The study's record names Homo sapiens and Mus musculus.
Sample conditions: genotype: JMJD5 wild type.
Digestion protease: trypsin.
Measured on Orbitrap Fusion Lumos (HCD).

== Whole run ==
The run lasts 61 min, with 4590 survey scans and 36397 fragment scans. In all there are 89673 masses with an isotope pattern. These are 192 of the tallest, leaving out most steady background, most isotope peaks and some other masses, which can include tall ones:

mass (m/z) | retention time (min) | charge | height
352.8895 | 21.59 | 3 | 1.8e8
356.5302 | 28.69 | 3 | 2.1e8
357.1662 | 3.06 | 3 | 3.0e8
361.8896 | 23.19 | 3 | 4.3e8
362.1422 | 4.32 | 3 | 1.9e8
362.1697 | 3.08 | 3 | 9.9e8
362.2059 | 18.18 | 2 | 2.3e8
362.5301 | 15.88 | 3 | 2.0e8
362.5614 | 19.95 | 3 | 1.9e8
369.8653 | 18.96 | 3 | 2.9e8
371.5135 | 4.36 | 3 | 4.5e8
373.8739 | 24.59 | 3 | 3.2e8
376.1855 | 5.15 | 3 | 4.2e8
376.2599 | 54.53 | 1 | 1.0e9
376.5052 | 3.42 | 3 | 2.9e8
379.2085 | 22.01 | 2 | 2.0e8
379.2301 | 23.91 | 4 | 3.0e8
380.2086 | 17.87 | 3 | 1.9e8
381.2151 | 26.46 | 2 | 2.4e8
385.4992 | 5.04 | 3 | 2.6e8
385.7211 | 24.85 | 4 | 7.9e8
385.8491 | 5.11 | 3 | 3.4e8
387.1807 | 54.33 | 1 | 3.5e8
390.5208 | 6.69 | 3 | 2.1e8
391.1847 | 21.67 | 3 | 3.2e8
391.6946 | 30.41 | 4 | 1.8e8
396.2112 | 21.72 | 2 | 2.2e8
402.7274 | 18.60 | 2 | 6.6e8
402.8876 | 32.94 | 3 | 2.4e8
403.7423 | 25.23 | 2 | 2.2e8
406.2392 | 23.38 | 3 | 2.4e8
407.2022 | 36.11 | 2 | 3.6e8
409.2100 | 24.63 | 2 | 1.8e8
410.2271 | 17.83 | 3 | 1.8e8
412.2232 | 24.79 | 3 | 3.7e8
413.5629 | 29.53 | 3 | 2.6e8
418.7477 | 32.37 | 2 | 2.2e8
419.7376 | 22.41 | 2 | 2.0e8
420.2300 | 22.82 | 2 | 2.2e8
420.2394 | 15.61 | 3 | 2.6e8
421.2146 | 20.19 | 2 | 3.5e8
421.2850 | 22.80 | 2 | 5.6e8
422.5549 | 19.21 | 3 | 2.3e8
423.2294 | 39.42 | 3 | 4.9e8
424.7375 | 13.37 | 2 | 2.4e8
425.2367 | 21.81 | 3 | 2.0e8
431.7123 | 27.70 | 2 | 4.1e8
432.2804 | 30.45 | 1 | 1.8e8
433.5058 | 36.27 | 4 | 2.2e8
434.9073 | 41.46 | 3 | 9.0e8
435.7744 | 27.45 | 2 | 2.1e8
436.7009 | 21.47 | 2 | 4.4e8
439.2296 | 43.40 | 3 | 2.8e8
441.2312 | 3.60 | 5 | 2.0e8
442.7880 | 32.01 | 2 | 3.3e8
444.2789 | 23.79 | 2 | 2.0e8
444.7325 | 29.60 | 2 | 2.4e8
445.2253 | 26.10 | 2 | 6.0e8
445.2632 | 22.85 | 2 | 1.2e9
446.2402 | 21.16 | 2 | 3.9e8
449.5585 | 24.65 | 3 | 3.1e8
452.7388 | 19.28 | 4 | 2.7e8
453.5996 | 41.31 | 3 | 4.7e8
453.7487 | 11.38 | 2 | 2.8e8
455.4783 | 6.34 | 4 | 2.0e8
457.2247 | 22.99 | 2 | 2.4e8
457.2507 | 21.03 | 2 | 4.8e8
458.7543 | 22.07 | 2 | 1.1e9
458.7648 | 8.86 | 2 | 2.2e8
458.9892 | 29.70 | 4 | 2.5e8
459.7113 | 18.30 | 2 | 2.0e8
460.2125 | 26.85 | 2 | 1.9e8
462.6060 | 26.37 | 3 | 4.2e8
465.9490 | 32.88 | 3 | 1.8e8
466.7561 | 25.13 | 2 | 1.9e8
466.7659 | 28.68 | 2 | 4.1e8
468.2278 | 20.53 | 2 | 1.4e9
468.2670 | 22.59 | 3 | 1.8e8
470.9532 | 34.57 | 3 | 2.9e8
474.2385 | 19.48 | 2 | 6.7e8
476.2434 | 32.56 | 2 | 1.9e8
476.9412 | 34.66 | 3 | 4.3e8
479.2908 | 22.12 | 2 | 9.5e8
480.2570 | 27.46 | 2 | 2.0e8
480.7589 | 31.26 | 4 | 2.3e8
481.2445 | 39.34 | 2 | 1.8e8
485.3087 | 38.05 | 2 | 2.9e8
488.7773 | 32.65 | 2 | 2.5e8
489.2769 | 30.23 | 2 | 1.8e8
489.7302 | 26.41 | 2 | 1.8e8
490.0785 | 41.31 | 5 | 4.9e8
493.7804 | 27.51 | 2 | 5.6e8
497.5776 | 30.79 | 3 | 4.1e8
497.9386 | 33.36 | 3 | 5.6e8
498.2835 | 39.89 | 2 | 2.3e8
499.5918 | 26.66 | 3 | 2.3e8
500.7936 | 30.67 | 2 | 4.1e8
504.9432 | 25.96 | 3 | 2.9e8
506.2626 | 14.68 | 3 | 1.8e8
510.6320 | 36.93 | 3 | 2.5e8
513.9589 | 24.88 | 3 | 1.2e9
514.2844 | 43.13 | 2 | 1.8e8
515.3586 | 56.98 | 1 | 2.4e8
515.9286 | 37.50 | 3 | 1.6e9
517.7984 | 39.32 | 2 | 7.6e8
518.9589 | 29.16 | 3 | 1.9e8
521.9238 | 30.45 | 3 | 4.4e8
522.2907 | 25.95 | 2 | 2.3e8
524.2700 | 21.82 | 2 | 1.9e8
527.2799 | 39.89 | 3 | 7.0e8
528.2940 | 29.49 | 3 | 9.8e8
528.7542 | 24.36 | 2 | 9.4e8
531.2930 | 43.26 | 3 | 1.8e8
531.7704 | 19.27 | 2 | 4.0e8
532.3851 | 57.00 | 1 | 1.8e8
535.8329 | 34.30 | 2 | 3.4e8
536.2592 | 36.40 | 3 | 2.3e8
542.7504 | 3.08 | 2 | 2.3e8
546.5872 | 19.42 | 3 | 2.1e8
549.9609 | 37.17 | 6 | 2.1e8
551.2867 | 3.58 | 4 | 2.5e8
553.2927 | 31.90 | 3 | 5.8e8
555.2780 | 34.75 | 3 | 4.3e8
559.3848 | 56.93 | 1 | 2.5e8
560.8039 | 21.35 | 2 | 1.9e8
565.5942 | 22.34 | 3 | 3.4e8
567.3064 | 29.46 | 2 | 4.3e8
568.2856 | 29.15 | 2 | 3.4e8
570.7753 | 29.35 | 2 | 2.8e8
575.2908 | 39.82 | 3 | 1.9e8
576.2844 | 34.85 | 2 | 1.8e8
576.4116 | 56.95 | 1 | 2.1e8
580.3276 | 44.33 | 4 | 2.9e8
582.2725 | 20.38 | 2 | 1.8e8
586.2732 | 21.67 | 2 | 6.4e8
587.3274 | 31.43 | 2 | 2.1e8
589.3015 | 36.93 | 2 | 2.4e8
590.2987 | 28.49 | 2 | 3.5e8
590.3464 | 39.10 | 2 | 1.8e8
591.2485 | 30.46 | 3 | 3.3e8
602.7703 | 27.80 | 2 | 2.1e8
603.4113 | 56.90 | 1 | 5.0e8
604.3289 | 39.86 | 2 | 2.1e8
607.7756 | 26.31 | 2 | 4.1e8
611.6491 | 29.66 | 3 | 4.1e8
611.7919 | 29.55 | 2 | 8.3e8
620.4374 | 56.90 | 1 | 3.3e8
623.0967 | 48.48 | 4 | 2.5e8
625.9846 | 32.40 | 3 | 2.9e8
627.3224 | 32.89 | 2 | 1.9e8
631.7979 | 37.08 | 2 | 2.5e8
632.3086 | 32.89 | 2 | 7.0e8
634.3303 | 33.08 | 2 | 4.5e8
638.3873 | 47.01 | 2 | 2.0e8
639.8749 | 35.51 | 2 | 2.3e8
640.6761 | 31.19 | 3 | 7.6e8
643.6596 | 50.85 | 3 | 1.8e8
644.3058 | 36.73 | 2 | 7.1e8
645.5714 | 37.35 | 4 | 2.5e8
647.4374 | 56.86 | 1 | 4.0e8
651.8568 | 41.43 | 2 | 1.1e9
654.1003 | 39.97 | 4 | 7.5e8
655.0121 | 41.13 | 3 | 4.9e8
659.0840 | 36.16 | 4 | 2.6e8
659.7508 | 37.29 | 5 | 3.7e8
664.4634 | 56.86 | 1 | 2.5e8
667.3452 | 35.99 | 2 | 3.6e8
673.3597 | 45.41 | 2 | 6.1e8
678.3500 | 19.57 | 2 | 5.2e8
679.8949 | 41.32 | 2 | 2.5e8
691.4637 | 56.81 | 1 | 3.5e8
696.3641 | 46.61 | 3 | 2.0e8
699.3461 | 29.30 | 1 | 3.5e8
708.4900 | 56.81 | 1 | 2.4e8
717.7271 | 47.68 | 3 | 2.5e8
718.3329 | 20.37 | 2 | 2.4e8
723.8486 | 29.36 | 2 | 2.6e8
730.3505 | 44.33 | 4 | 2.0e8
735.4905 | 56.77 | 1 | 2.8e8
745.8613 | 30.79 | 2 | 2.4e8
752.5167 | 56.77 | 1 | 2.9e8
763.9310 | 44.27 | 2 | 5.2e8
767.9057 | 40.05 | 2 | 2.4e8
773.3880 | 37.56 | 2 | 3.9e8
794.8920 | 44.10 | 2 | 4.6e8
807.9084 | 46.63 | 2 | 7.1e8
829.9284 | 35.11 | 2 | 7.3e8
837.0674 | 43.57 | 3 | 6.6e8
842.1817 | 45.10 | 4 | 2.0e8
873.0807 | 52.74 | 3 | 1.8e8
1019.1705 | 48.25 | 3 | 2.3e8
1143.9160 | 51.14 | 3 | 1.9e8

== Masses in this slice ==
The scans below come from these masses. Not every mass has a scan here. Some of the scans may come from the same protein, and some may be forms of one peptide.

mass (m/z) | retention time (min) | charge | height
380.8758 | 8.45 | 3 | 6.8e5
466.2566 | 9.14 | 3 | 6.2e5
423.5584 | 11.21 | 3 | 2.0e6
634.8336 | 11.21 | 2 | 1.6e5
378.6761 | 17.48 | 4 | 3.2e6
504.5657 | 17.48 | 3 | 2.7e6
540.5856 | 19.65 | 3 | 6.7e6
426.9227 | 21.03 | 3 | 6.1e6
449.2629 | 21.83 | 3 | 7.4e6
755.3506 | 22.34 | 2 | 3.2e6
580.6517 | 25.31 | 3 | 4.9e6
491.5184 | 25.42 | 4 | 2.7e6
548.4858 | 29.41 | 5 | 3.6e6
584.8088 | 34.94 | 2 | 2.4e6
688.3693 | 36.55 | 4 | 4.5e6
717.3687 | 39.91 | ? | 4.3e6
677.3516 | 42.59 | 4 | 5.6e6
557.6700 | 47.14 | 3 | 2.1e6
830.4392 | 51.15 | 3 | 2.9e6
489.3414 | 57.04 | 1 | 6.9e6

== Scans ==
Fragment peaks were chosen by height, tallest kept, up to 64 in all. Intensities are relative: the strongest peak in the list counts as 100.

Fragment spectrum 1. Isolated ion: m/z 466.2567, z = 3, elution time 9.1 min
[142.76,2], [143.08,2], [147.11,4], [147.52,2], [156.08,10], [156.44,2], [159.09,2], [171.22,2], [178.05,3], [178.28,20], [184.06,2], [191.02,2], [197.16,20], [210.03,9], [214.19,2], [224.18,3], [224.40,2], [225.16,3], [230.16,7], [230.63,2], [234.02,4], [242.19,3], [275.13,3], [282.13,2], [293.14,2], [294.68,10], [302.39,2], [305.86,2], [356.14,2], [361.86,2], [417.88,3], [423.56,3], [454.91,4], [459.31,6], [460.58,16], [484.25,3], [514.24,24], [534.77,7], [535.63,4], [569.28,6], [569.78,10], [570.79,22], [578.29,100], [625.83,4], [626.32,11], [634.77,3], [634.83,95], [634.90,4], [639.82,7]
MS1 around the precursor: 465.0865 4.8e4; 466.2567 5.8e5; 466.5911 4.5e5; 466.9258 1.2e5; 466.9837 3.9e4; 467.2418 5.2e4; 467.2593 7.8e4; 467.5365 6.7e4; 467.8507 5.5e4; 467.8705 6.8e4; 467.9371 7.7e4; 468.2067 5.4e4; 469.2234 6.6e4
Ions assigned: 147.11 y(1) | 459.31 y(3) | 230.16 y(3)++ | 294.68 y(4)++ | 484.25 y(7)++ | 534.77 y(8)++ | 578.29 y(9)++ | 634.83 y(10)++ | 423.56 y(10)+++ | 242.19 b(2) | 625.83 b(10)++ | 569.28 y(9)-H2O++ | 569.78 y(9)-NH3++ | 626.32 y(10)-NH3++ | 224.18 b(2)-H2O | 225.16 b(2)-NH3 | 214.19 a(2) | 460.58 precursor-NH3+++
What it could be:
  KISTSYEERRK [99%]

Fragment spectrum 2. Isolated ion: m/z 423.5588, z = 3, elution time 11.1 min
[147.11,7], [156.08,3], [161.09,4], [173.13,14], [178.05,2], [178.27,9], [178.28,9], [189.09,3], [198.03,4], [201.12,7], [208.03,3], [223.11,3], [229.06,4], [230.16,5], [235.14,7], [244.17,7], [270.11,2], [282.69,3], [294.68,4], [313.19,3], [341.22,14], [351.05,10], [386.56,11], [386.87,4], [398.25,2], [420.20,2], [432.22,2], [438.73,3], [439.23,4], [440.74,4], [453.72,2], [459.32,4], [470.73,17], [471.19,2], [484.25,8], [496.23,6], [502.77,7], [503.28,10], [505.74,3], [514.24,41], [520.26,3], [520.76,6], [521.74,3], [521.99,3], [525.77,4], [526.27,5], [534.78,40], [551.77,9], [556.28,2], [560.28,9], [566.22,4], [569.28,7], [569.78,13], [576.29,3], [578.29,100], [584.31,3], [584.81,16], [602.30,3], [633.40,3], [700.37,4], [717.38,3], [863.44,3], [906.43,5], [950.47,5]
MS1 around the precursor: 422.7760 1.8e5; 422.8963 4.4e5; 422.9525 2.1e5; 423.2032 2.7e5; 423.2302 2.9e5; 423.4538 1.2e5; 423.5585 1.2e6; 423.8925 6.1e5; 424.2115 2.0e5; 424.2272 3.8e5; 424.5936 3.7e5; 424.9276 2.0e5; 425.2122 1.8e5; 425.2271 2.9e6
Against scan 1, this peptide measures about 128.09 Da lighter. Shared peaks include scan 1's y(1), y(3), y(3)++, y(4)++, y(7)++, y(8)++ and y(9)++.
Ions assigned: 147.11 y(1) | 459.32 y(3) | 230.16 y(3)++ | 294.68 y(4)++ | 440.74 y(6)++ | 484.25 y(7)++ | 534.78 y(8)++ | 578.29 y(9)++ | 201.12 b(2) | 700.37 y(5)-NH3 | 863.44 y(6)-NH3 | 432.22 y(6)-NH3++ | 950.47 y(7)-NH3 | 525.77 y(8)-H2O++ | 526.27 y(8)-NH3++ | 569.28 y(9)-H2O++ | 569.78 y(9)-NH3++ | 173.13 a(2) | 161.09 int. ST-CO | 189.09 int. ST
What it could be:
  ISTSYEERRK [99%]

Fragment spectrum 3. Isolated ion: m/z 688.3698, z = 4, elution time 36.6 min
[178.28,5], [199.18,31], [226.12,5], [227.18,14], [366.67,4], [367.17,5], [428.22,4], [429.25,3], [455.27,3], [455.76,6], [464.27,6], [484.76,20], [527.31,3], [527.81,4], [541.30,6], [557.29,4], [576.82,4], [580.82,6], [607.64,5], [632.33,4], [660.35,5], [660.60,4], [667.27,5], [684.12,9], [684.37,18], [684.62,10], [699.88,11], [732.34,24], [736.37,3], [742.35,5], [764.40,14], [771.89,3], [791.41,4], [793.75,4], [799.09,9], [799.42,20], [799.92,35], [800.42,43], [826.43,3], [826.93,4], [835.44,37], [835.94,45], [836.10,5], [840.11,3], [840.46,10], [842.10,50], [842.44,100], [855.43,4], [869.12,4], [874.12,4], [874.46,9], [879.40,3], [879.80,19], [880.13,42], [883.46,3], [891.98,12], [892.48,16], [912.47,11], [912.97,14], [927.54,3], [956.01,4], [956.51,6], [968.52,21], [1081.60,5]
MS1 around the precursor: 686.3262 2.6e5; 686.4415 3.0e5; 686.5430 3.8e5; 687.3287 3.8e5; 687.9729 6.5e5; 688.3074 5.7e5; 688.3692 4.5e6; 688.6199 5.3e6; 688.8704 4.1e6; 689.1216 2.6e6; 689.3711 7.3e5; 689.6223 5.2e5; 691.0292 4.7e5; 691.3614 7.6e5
Ions assigned: 927.54 y(8) | 464.27 y(8)++ | 699.88 y(12)++ | 764.40 y(13)++ | 799.92 y(14)++ | 835.44 y(15)++ | 557.29 y(15)+++ | 891.98 y(16)++ | 956.01 y(17)++ | 799.09 y(21)+++ | 842.10 y(22)+++ | 879.80 y(23)+++ | 227.18 b(2) | 840.46 b(7) | 968.52 b(8) | 484.76 b(8)++ | 1081.60 b(9) | 541.30 b(9)++ | 576.82 b(10)++ | 912.47 b(16)++ | 455.27 y(8)-H2O++ | 455.76 y(8)-NH3++ | 791.41 y(14)-NH3++ | 826.43 y(15)-H2O++ | 826.93 y(15)-NH3++ | 883.46 y(16)-NH3++ | 199.18 a(2) | 684.12 precursor-NH3++++ | 226.12 int. QP | 684.37 precursor-NH3++++ iso1 | 684.62 precursor-NH3++++ iso2 | 799.42 y(21)+++ iso1 | 800.42 y(14)++ iso1 | 835.94 y(15)++ iso1 | 842.44 y(22)+++ iso1 | 880.13 y(23)+++ iso1 | 892.48 y(16)++ iso1 | 912.97 b(16)++ iso1 | 956.51 y(17)++ iso1
What it could be:
  LLEQRAEQLAAEAERDQPLRAQSK [90%]

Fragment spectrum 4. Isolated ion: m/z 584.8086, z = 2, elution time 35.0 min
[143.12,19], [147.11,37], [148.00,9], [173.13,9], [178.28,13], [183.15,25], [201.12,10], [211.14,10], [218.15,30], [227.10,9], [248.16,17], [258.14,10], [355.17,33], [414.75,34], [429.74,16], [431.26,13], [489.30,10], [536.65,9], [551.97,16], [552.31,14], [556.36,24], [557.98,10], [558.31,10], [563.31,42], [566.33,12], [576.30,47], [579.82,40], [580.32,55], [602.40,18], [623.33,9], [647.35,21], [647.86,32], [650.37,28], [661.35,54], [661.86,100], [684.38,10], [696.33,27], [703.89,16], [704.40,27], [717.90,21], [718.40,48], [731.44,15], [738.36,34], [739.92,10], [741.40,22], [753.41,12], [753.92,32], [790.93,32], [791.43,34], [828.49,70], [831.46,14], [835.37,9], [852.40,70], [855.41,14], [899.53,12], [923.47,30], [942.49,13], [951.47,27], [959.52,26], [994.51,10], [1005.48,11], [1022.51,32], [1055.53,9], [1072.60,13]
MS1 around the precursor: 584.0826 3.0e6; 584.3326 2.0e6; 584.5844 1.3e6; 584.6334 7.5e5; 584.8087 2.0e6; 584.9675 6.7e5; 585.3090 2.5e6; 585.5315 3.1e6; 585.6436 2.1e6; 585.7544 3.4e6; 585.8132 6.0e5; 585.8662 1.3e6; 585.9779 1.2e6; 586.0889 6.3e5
Ions assigned: 147.11 y(1) | 218.15 y(2) | 431.26 y(4) | 623.33 b(4) | 738.36 b(5) | 852.40 b(6) | 951.47 b(7) | 1022.51 b(8) | 201.12 y(2)-NH3 | 835.37 b(6)-NH3 | 1005.48 b(8)-NH3 | 923.47 a(7) | 994.51 a(8) | 576.30 precursor-NH3++
What it could be:
  [Carbamyl]-RYIFDNVAK [45%]

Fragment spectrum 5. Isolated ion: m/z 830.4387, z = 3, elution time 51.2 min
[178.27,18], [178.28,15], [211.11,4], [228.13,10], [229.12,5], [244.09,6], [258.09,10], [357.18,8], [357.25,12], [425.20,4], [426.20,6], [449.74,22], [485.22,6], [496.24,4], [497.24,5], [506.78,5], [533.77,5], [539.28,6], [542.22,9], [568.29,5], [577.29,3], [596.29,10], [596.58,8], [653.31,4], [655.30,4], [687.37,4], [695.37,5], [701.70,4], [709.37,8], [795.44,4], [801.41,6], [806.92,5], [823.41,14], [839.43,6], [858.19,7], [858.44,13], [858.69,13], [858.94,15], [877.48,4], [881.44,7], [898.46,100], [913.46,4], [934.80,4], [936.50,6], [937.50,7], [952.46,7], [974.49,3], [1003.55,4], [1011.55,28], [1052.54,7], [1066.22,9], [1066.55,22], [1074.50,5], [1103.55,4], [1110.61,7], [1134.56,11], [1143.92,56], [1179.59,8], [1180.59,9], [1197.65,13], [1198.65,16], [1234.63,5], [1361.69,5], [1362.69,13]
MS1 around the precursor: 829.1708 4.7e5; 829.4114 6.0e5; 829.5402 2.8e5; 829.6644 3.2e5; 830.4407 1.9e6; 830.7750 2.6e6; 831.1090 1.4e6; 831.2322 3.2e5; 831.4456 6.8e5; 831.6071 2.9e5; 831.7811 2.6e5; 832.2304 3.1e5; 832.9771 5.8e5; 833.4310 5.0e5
Ions assigned: 357.25 y(3) | 687.37 y(6) | 801.41 y(7) | 898.46 y(8) | 449.74 y(8)++ | 1011.55 y(9) | 1110.61 y(10) | 1197.65 y(11) | 228.13 b(2) | 485.22 b(4) | 653.31 b(6) | 823.41 b(8) | 936.50 b(9) | 1179.59 b(11) | 881.44 y(8)-NH3 | 211.11 b(2)-NH3 | 1361.69 b(13)-H2O | 229.12 int. ID | 244.09 int. DQ | 258.09 int. PC[Carbamidomethyl] | 357.18 int. IDQ | 542.22 int. PNSNE | 596.29 int. PC[Carbamidomethyl]PAGI | 1180.59 b(11) iso1 | 1198.65 y(11) iso1
What it could be:
  LNPC[Carbamidomethyl]PAGIIDQLSVIPNSNEPLK [99%]

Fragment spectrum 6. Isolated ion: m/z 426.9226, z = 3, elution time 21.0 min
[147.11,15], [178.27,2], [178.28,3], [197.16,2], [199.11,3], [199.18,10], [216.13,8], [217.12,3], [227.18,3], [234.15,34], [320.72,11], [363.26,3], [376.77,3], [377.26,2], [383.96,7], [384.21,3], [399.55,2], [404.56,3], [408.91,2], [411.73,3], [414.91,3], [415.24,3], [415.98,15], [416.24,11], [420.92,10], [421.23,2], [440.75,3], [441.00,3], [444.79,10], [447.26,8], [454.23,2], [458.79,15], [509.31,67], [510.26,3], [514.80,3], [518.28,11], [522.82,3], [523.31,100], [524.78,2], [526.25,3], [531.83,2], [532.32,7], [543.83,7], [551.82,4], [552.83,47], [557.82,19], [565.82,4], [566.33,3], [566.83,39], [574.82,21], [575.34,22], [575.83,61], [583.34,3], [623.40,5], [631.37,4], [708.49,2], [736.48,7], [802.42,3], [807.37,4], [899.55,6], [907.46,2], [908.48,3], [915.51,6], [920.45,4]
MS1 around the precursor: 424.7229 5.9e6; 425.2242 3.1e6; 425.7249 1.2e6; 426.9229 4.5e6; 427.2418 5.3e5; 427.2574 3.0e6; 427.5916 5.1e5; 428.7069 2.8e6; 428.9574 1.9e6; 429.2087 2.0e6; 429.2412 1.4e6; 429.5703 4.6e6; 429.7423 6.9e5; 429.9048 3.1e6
Ions assigned: 147.11 y(1) | 234.15 y(2) | 526.25 y(4) | 583.34 y(9)++ | 227.18 b(2) | 320.72 b(5)++ | 377.26 b(6)++ | 458.79 b(7)++ | 523.31 b(8)++ | 566.83 b(9)++ | 216.13 y(2)-H2O | 217.12 y(2)-NH3 | 518.28 y(8)-NH3++ | 574.82 y(9)-NH3++ | 623.40 b(5)-NH3 | 736.48 b(6)-NH3 | 899.55 b(7)-NH3 | 514.80 b(8)-NH3++ | 557.82 b(9)-H2O++ | 199.18 a(2) | 420.92 precursor-H2O+++
What it could be:
  IIRTRIYESK [99%]

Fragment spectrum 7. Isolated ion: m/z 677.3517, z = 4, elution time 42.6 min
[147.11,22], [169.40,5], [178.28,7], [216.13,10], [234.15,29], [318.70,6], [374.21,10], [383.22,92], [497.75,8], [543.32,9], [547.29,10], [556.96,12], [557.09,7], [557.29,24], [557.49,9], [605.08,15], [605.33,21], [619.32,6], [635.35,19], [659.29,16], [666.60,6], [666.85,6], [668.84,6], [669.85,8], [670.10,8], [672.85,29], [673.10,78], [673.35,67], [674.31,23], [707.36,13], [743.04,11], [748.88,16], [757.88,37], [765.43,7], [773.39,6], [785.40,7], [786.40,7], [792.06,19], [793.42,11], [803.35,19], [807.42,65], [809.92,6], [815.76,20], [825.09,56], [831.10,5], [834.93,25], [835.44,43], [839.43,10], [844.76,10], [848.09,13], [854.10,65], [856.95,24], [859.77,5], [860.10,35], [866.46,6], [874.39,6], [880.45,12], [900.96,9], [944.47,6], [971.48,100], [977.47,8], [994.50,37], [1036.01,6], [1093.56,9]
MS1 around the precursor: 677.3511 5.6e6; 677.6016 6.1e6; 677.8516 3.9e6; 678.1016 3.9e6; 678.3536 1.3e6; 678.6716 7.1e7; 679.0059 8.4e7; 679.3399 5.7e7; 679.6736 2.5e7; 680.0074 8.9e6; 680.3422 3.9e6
Ions assigned: 147.11 y(1) | 234.15 y(2) | 318.70 y(5)++ | 765.43 y(6) | 383.22 y(6)++ | 880.45 y(7) | 994.50 y(8) | 497.75 y(8)++ | 1093.56 y(9) | 547.29 y(9)++ | 635.35 y(17)+++ | 605.08 y(21)++++ | 674.31 b(6) | 803.35 b(7) | 874.39 b(8) | 707.36 b(13)++ | 757.88 b(14)++ | 807.42 b(15)++ | 856.95 b(16)++ | 971.48 b(18)++ | 1036.01 b(19)++ | 743.04 b(20)+++ | 792.06 b(21)+++ | 825.09 b(22)+++ | 854.10 b(23)+++ | 216.13 y(2)-H2O | 374.21 y(6)-H2O++ | 977.47 y(8)-NH3 | 748.88 b(14)-H2O++ | 672.85 precursor-H2O++++ | 673.10 precursor-NH3++++ | 605.33 y(21)++++ iso1 | 673.35 precursor-NH3++++ iso1
What it could be:
  SSDRLDEAAQRLATVVNDERFVSK [99%]

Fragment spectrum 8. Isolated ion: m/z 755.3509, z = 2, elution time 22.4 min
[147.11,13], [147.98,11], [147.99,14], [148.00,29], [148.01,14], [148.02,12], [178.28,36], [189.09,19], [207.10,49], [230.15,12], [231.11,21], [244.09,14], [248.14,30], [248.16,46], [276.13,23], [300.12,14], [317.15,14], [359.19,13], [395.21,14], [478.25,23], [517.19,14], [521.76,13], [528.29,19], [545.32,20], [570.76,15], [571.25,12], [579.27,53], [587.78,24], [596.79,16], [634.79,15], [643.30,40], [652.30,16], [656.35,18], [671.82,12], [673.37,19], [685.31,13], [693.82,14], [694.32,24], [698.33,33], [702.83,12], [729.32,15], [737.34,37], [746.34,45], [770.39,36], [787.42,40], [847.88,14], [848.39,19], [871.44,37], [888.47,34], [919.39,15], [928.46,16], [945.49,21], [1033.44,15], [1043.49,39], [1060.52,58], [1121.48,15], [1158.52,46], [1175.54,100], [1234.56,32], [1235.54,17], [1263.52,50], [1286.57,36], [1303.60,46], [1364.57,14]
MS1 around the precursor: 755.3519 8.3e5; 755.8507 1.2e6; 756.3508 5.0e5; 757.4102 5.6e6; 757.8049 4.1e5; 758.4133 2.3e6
Ions assigned: 207.10 y(2) | 1121.48 y(10) | 1234.56 y(11) | 276.13 b(2) | 545.32 b(4) | 673.37 b(5) | 787.42 b(6) | 888.47 b(7) | 945.49 b(8) | 1060.52 b(9) | 1175.54 b(10) | 1303.60 b(11) | 652.30 b(11)++ | 702.83 b(12)++ | 189.09 y(2)-H2O | 317.15 y(3)-H2O | 528.29 b(4)-NH3 | 656.35 b(5)-NH3 | 770.39 b(6)-NH3 | 871.44 b(7)-NH3 | 928.46 b(8)-NH3 | 1043.49 b(9)-NH3 | 521.76 b(9)-H2O++ | 1158.52 b(10)-NH3 | 579.27 b(10)-H2O++ | 1286.57 b(11)-NH3 | 643.30 b(11)-H2O++ | 693.82 b(12)-H2O++ | 694.32 b(12)-NH3++ | 248.14 a(2) | 746.34 precursor-H2O++ | 244.09 int. DQ
What it could be:
  QFLRQNTGDDQTS [99%]

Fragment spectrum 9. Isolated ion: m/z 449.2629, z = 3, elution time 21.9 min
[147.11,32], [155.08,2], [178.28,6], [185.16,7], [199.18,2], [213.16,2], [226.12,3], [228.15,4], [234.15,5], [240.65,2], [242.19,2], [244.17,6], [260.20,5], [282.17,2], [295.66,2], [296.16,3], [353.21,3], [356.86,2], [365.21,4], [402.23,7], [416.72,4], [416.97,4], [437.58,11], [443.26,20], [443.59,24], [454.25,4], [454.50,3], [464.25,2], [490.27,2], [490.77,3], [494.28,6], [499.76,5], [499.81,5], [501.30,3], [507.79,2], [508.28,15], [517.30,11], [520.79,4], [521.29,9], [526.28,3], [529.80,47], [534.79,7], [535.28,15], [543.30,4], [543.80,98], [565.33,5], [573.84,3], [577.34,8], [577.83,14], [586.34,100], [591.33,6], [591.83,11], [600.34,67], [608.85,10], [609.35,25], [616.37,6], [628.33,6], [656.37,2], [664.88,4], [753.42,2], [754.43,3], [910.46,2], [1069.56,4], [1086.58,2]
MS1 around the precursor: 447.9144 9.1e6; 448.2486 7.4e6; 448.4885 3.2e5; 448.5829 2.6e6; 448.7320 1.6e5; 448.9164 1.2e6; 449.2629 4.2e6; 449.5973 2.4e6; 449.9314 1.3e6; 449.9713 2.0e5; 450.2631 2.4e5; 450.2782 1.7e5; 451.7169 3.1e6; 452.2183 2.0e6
Ions assigned: 147.11 y(1) | 260.20 y(2) | 573.84 y(10)++ | 508.28 b(9)++ | 1086.58 b(10) | 543.80 b(10)++ | 600.34 b(11)++ | 242.19 y(2)-H2O | 499.81 y(9)-NH3++ | 565.33 y(10)-NH3++ | 464.25 b(8)-NH3++ | 499.76 b(9)-NH3++ | 1069.56 b(10)-NH3 | 534.79 b(10)-H2O++ | 535.28 b(10)-NH3++ | 591.33 b(11)-H2O++ | 591.83 b(11)-NH3++ | 443.26 precursor-H2O+++ | 443.59 precursor-NH3+++
What it could be:
  QAMTRRSLAALK [90%]

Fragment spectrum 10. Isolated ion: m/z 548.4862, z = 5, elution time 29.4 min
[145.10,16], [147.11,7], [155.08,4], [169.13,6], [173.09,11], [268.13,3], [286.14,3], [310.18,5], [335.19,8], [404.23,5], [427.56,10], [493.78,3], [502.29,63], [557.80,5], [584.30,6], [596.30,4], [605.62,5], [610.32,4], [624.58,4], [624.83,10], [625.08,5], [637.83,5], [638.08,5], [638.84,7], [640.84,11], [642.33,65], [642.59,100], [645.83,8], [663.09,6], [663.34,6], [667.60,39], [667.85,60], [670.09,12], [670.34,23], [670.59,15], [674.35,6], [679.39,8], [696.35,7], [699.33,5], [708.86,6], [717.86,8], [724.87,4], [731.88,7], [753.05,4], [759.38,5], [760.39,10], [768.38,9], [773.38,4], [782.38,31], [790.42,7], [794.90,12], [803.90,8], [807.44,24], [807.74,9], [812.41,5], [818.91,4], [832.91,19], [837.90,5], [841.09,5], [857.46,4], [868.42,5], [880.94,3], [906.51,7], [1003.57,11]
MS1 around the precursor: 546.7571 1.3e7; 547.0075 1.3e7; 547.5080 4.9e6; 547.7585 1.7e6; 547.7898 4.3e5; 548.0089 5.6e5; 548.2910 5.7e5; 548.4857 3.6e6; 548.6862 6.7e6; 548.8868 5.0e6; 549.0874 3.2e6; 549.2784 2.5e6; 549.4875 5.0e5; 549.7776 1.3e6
Ions assigned: 147.11 y(1) | 310.18 y(2) | 679.39 y(5) | 807.44 y(6) | 404.23 y(6)++ | 906.51 y(7) | 1003.57 y(8) | 502.29 y(8)++ | 335.19 y(8)+++ | 610.32 y(10)++ | 638.84 y(11)++ | 696.35 y(12)++ | 173.09 b(2) | 731.88 b(13)++ | 760.39 b(14)++ | 803.90 b(15)++ | 868.42 b(16)++ | 790.42 y(6)-NH3 | 493.78 y(8)-NH3++ | 557.80 y(9)-H2O++ | 155.08 b(2)-H2O | 794.90 b(15)-H2O++ | 145.10 a(2)
What it could be:
  ATALPARRAEYFDGSEPVQNRVYK [90%]

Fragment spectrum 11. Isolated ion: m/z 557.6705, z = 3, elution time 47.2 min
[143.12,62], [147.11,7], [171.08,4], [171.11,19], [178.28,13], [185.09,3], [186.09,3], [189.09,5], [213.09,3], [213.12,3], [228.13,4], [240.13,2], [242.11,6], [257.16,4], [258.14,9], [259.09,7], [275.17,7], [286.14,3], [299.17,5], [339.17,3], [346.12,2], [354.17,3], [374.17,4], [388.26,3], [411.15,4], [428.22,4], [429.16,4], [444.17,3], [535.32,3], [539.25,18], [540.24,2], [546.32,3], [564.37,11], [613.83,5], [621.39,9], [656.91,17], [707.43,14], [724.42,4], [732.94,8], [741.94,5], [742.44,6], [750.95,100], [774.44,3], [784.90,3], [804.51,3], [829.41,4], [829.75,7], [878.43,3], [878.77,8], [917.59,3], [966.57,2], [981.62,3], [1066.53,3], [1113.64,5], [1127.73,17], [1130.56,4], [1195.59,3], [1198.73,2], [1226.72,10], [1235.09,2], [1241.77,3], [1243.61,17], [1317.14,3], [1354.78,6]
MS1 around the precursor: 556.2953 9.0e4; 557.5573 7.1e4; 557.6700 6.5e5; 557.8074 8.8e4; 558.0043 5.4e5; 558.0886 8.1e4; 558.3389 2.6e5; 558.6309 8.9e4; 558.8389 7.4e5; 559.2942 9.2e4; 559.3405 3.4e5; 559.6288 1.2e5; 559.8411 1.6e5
Ions assigned: 147.11 y(1) | 275.17 y(2) | 388.26 y(3) | 535.32 y(4) | 804.51 y(6) | 917.59 y(7) | 1127.73 y(9) | 564.37 y(9)++ | 1241.77 y(10) | 621.39 y(10)++ | 656.91 y(11)++ | 707.43 y(12)++ | 750.95 y(13)++ | 171.11 b(2) | 258.14 b(3) | 257.16 y(2)-H2O | 741.94 y(13)-H2O++ | 742.44 y(13)-NH3++ | 240.13 b(3)-H2O | 143.12 a(2) | 171.08 int. ST-H2O | 186.09 int. AN | 189.09 int. ST | 374.17 int. STAN
What it could be:
  AVSTANPLLRIFIQK [99%]

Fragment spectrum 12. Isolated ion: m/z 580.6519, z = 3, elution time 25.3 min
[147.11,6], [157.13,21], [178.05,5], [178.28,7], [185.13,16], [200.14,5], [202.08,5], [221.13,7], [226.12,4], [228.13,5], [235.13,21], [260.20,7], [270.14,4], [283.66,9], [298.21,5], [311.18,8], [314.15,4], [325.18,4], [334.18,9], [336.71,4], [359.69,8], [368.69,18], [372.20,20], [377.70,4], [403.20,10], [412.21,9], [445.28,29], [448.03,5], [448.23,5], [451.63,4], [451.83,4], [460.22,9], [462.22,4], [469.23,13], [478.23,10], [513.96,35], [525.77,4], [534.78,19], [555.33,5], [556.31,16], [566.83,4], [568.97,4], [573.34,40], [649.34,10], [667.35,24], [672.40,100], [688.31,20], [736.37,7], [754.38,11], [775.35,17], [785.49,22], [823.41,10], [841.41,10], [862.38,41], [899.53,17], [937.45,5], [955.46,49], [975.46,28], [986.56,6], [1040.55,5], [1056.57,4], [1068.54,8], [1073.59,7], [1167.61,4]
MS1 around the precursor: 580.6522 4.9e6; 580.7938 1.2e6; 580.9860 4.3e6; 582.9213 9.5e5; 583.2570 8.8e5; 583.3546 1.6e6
Ions assigned: 147.11 y(1) | 260.20 y(2) | 445.28 y(4) | 573.34 y(5) | 672.40 y(6) | 336.71 y(6)++ | 785.49 y(7) | 899.53 y(8) | 986.56 y(9) | 1073.59 y(10) | 372.20 b(4) | 235.13 b(5)++ | 283.66 b(6)++ | 667.35 b(7) | 334.18 b(7)++ | 754.38 b(8) | 377.70 b(8)++ | 841.41 b(9) | 955.46 b(10) | 478.23 b(10)++ | 1068.54 b(11) | 534.78 b(11)++ | 1167.61 b(12) | 556.31 y(5)-NH3 | 1056.57 y(10)-NH3 | 226.12 b(5)-H2O++ | 649.34 b(7)-H2O | 325.18 b(7)-H2O++ | 736.37 b(8)-H2O | 368.69 b(8)-H2O++ | 823.41 b(9)-H2O | 412.21 b(9)-H2O++ | 937.45 b(10)-H2O | 469.23 b(10)-H2O++ | 525.77 b(11)-H2O++ | 1040.55 a(11) | 200.14 int. NI-CO | 202.08 int. SN | 228.13 int. NI | 314.15 int. QGQ
What it could be:
  ARGSPPTSSNIVQGQIK [99%]
Probable second peptide in the scan: ALLSSPEGEEK, 2+, precursor 580.30. Ions: 185.13 b(2) | 298.21 b(3) | 462.22 y(4) | 688.31 y(6) | 775.35 y(7) | 862.38 y(8) | 975.46 y(9)

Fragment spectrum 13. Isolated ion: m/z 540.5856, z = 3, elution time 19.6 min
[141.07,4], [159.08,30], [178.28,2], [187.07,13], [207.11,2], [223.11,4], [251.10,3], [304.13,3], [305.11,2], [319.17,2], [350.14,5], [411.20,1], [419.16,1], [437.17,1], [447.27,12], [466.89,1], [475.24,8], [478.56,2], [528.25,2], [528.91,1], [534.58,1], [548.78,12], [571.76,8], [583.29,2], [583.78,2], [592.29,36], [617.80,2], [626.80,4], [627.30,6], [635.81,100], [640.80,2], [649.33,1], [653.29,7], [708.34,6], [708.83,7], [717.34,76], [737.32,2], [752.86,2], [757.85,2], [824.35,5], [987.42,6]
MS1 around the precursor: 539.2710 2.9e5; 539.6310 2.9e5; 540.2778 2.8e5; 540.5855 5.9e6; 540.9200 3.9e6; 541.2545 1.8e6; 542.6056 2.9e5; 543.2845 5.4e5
Ions assigned: 447.27 y(4) | 649.33 y(6) | 475.24 y(9)++ | 548.78 y(10)++ | 592.29 y(11)++ | 635.81 y(12)++ | 717.34 y(13)++ | 478.56 y(13)+++ | 752.86 y(14)++ | 187.07 b(2) | 350.14 b(3) | 437.17 b(4) | 737.32 b(14)++ | 583.29 y(11)-H2O++ | 583.78 y(11)-NH3++ | 626.80 y(12)-H2O++ | 627.30 y(12)-NH3++ | 708.34 y(13)-H2O++ | 708.83 y(13)-NH3++ | 419.16 b(4)-H2O | 159.08 a(2) | 534.58 precursor-H2O+++ | 223.11 int. YS-CO | 251.10 int. YS
What it could be:
  DAYSSFGSRSDSRGK [99%]

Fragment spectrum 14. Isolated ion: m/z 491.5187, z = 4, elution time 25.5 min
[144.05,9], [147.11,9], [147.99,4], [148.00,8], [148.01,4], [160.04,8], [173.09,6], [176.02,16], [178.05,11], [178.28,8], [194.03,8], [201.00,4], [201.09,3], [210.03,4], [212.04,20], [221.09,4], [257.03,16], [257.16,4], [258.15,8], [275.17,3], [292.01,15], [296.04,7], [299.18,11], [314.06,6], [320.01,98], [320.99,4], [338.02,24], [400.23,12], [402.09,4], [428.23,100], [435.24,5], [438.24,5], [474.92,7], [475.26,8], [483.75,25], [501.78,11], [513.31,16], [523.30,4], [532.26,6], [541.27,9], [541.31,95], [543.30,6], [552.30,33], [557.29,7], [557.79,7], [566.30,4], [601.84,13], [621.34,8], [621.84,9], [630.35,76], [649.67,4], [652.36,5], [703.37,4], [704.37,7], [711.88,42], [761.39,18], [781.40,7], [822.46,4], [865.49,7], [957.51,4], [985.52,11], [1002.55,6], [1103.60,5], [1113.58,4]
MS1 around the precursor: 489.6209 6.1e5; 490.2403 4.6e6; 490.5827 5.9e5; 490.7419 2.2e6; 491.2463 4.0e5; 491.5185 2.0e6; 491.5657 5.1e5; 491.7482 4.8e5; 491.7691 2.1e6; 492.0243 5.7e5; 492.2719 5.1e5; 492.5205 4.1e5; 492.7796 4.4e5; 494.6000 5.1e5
Ions assigned: 147.11 y(1) | 275.17 y(2) | 438.24 y(3) | 865.49 y(7) | 1002.55 y(8) | 501.78 y(8)++ | 1103.60 y(9) | 552.30 y(9)++ | 601.84 y(10)++ | 630.35 y(11)++ | 711.88 y(12)++ | 474.92 y(12)+++ | 299.18 b(3) | 428.23 b(4) | 541.31 b(5) | 704.37 b(6) | 761.39 b(7) | 257.16 y(2)-H2O | 258.15 y(2)-NH3 | 985.52 y(8)-NH3 | 543.30 y(9)-H2O++ | 621.34 y(11)-H2O++ | 621.84 y(11)-NH3++ | 703.37 y(12)-NH3++ | 523.30 b(5)-H2O | 400.23 a(4) | 513.31 a(5) | 173.09 int. AE-CO | 201.09 int. AE | 221.09 int. YG | 475.26 y(12)+++ iso1
What it could be:
  RAAEIYGVTHTRGIYQK [99%]

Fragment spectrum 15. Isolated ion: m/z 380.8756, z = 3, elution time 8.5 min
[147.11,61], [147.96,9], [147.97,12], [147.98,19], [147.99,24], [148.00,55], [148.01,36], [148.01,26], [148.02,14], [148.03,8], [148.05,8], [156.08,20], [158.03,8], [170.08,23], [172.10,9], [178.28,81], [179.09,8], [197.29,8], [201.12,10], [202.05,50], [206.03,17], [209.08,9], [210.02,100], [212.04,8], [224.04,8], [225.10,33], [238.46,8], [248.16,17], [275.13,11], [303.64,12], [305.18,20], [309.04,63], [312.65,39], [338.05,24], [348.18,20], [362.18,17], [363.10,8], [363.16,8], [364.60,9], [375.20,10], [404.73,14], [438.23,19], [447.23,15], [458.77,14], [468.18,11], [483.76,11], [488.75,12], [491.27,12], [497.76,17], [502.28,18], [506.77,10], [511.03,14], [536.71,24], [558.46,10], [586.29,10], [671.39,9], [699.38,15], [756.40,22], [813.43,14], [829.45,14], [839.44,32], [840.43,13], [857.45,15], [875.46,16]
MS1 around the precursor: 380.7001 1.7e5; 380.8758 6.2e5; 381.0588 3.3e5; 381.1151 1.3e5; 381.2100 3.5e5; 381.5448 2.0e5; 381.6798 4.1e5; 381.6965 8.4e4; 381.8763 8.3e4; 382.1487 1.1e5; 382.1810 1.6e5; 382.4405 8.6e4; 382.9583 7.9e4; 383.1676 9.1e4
Ions assigned: 147.11 y(1) | 248.16 y(2) | 305.18 y(3) | 458.77 y(8)++ | 502.28 y(9)++ | 225.10 b(2) | 468.18 b(4) | 312.65 b(5)++ | 362.18 b(6)++ | 447.23 b(8)++ | 497.76 b(9)++ | 201.12 y(4)-NH3++ | 303.64 b(5)-H2O++ | 438.23 b(8)-H2O++ | 488.75 b(9)-H2O++
What it could be:
  HSQDRVIGTK [99%]

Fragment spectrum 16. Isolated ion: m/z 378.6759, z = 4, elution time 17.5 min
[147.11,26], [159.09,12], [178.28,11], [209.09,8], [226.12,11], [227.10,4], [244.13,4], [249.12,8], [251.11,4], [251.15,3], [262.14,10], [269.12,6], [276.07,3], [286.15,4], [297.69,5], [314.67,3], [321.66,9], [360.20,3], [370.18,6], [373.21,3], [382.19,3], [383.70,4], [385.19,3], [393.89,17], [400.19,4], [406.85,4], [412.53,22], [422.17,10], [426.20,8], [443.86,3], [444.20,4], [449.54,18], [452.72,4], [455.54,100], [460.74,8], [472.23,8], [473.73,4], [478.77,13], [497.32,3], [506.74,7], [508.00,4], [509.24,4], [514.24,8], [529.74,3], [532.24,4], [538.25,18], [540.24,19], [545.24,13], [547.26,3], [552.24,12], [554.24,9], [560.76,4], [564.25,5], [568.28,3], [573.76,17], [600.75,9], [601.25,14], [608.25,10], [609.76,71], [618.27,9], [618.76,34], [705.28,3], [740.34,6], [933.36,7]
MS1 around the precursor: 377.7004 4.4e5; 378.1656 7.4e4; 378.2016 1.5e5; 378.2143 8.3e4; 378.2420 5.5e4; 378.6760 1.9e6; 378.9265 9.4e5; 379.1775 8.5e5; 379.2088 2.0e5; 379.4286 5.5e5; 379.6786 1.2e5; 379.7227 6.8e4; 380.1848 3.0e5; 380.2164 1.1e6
Ions assigned: 147.11 y(1) | 262.14 y(2) | 422.17 y(3) | 608.25 y(4) | 426.20 y(6)++ | 540.24 y(9)++ | 412.53 y(10)+++ | 455.54 y(11)+++ | 547.26 b(5) | 452.72 b(8)++ | 244.13 y(2)-H2O | 472.23 b(4)-H2O | 249.12 a(2) | 385.19 int. RGGN | 400.19 int. ERGG | 159.09 imm. W
What it could be:
  FERGGNSRWC[Carbamidomethyl]DK [99%]

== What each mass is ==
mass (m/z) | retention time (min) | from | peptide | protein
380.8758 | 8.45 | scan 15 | HSQDRVIGTK | DCAF1
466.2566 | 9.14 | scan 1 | KISTSYEERRK | WDR7
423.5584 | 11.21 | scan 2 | ISTSYEERRK | WDR7
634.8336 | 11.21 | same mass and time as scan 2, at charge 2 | ISTSYEERRK | WDR7
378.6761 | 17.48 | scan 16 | FERGGNSRWC[Carbamidomethyl]DK | DDX3X (or a close relative)
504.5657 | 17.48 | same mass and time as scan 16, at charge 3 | FERGGNSRWC[Carbamidomethyl]DK | DDX3X (or a close relative)
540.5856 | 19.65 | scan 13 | DAYSSFGSRSDSRGK | DDX3X
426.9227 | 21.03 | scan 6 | IIRTRIYESK | PRPF38A
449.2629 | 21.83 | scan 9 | QAMTRRSLAALK | WDR7
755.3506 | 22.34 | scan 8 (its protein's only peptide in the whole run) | QFLRQNTGDDQTS | TVP23B (rests on one peptide)
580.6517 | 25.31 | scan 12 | ARGSPPTSSNIVQGQIK | WDR7
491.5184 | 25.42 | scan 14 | RAAEIYGVTHTRGIYQK | XAB2
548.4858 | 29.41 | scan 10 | ATALPARRAEYFDGSEPVQNRVYK | XAB2
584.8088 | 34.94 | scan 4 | [Carbamyl]-RYIFDNVAK (only a guess) | RCN1, if the peptide is right
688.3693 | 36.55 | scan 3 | LLEQRAEQLAAEAERDQPLRAQSK | XAB2
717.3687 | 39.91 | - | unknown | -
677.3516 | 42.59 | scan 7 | SSDRLDEAAQRLATVVNDERFVSK | XAB2
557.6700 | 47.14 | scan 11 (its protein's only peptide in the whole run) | AVSTANPLLRIFIQK | PARD6B (rests on one peptide)
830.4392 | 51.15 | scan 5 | LNPC[Carbamidomethyl]PAGIIDQLSVIPNSNEPLK | WDR7
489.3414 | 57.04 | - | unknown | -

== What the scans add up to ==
- Scans 1, 2, 5, 9 and 12: 5 peptides of WD repeat-containing protein 7 (WDR7, Q9Y4E6). These scans cover residues 386-408, 630-641, 932-948 and 1112-1122 of its 1490 residues.
- Scans 3, 7, 10 and 14: 4 peptides of Pre-mRNA-splicing factor SYF1 (XAB2, Q9HCS7). These scans cover residues 189-212, 459-482, 638-654 and 771-794 of its 855 residues.
- Scans 13 and 16: 2 peptides of ATP-dependent RNA helicase DDX3X (DDX3X, O00571). These scans cover residues 67-81 and 119-130 of its 662 residues. 1 of the peptides could also come from a close relative.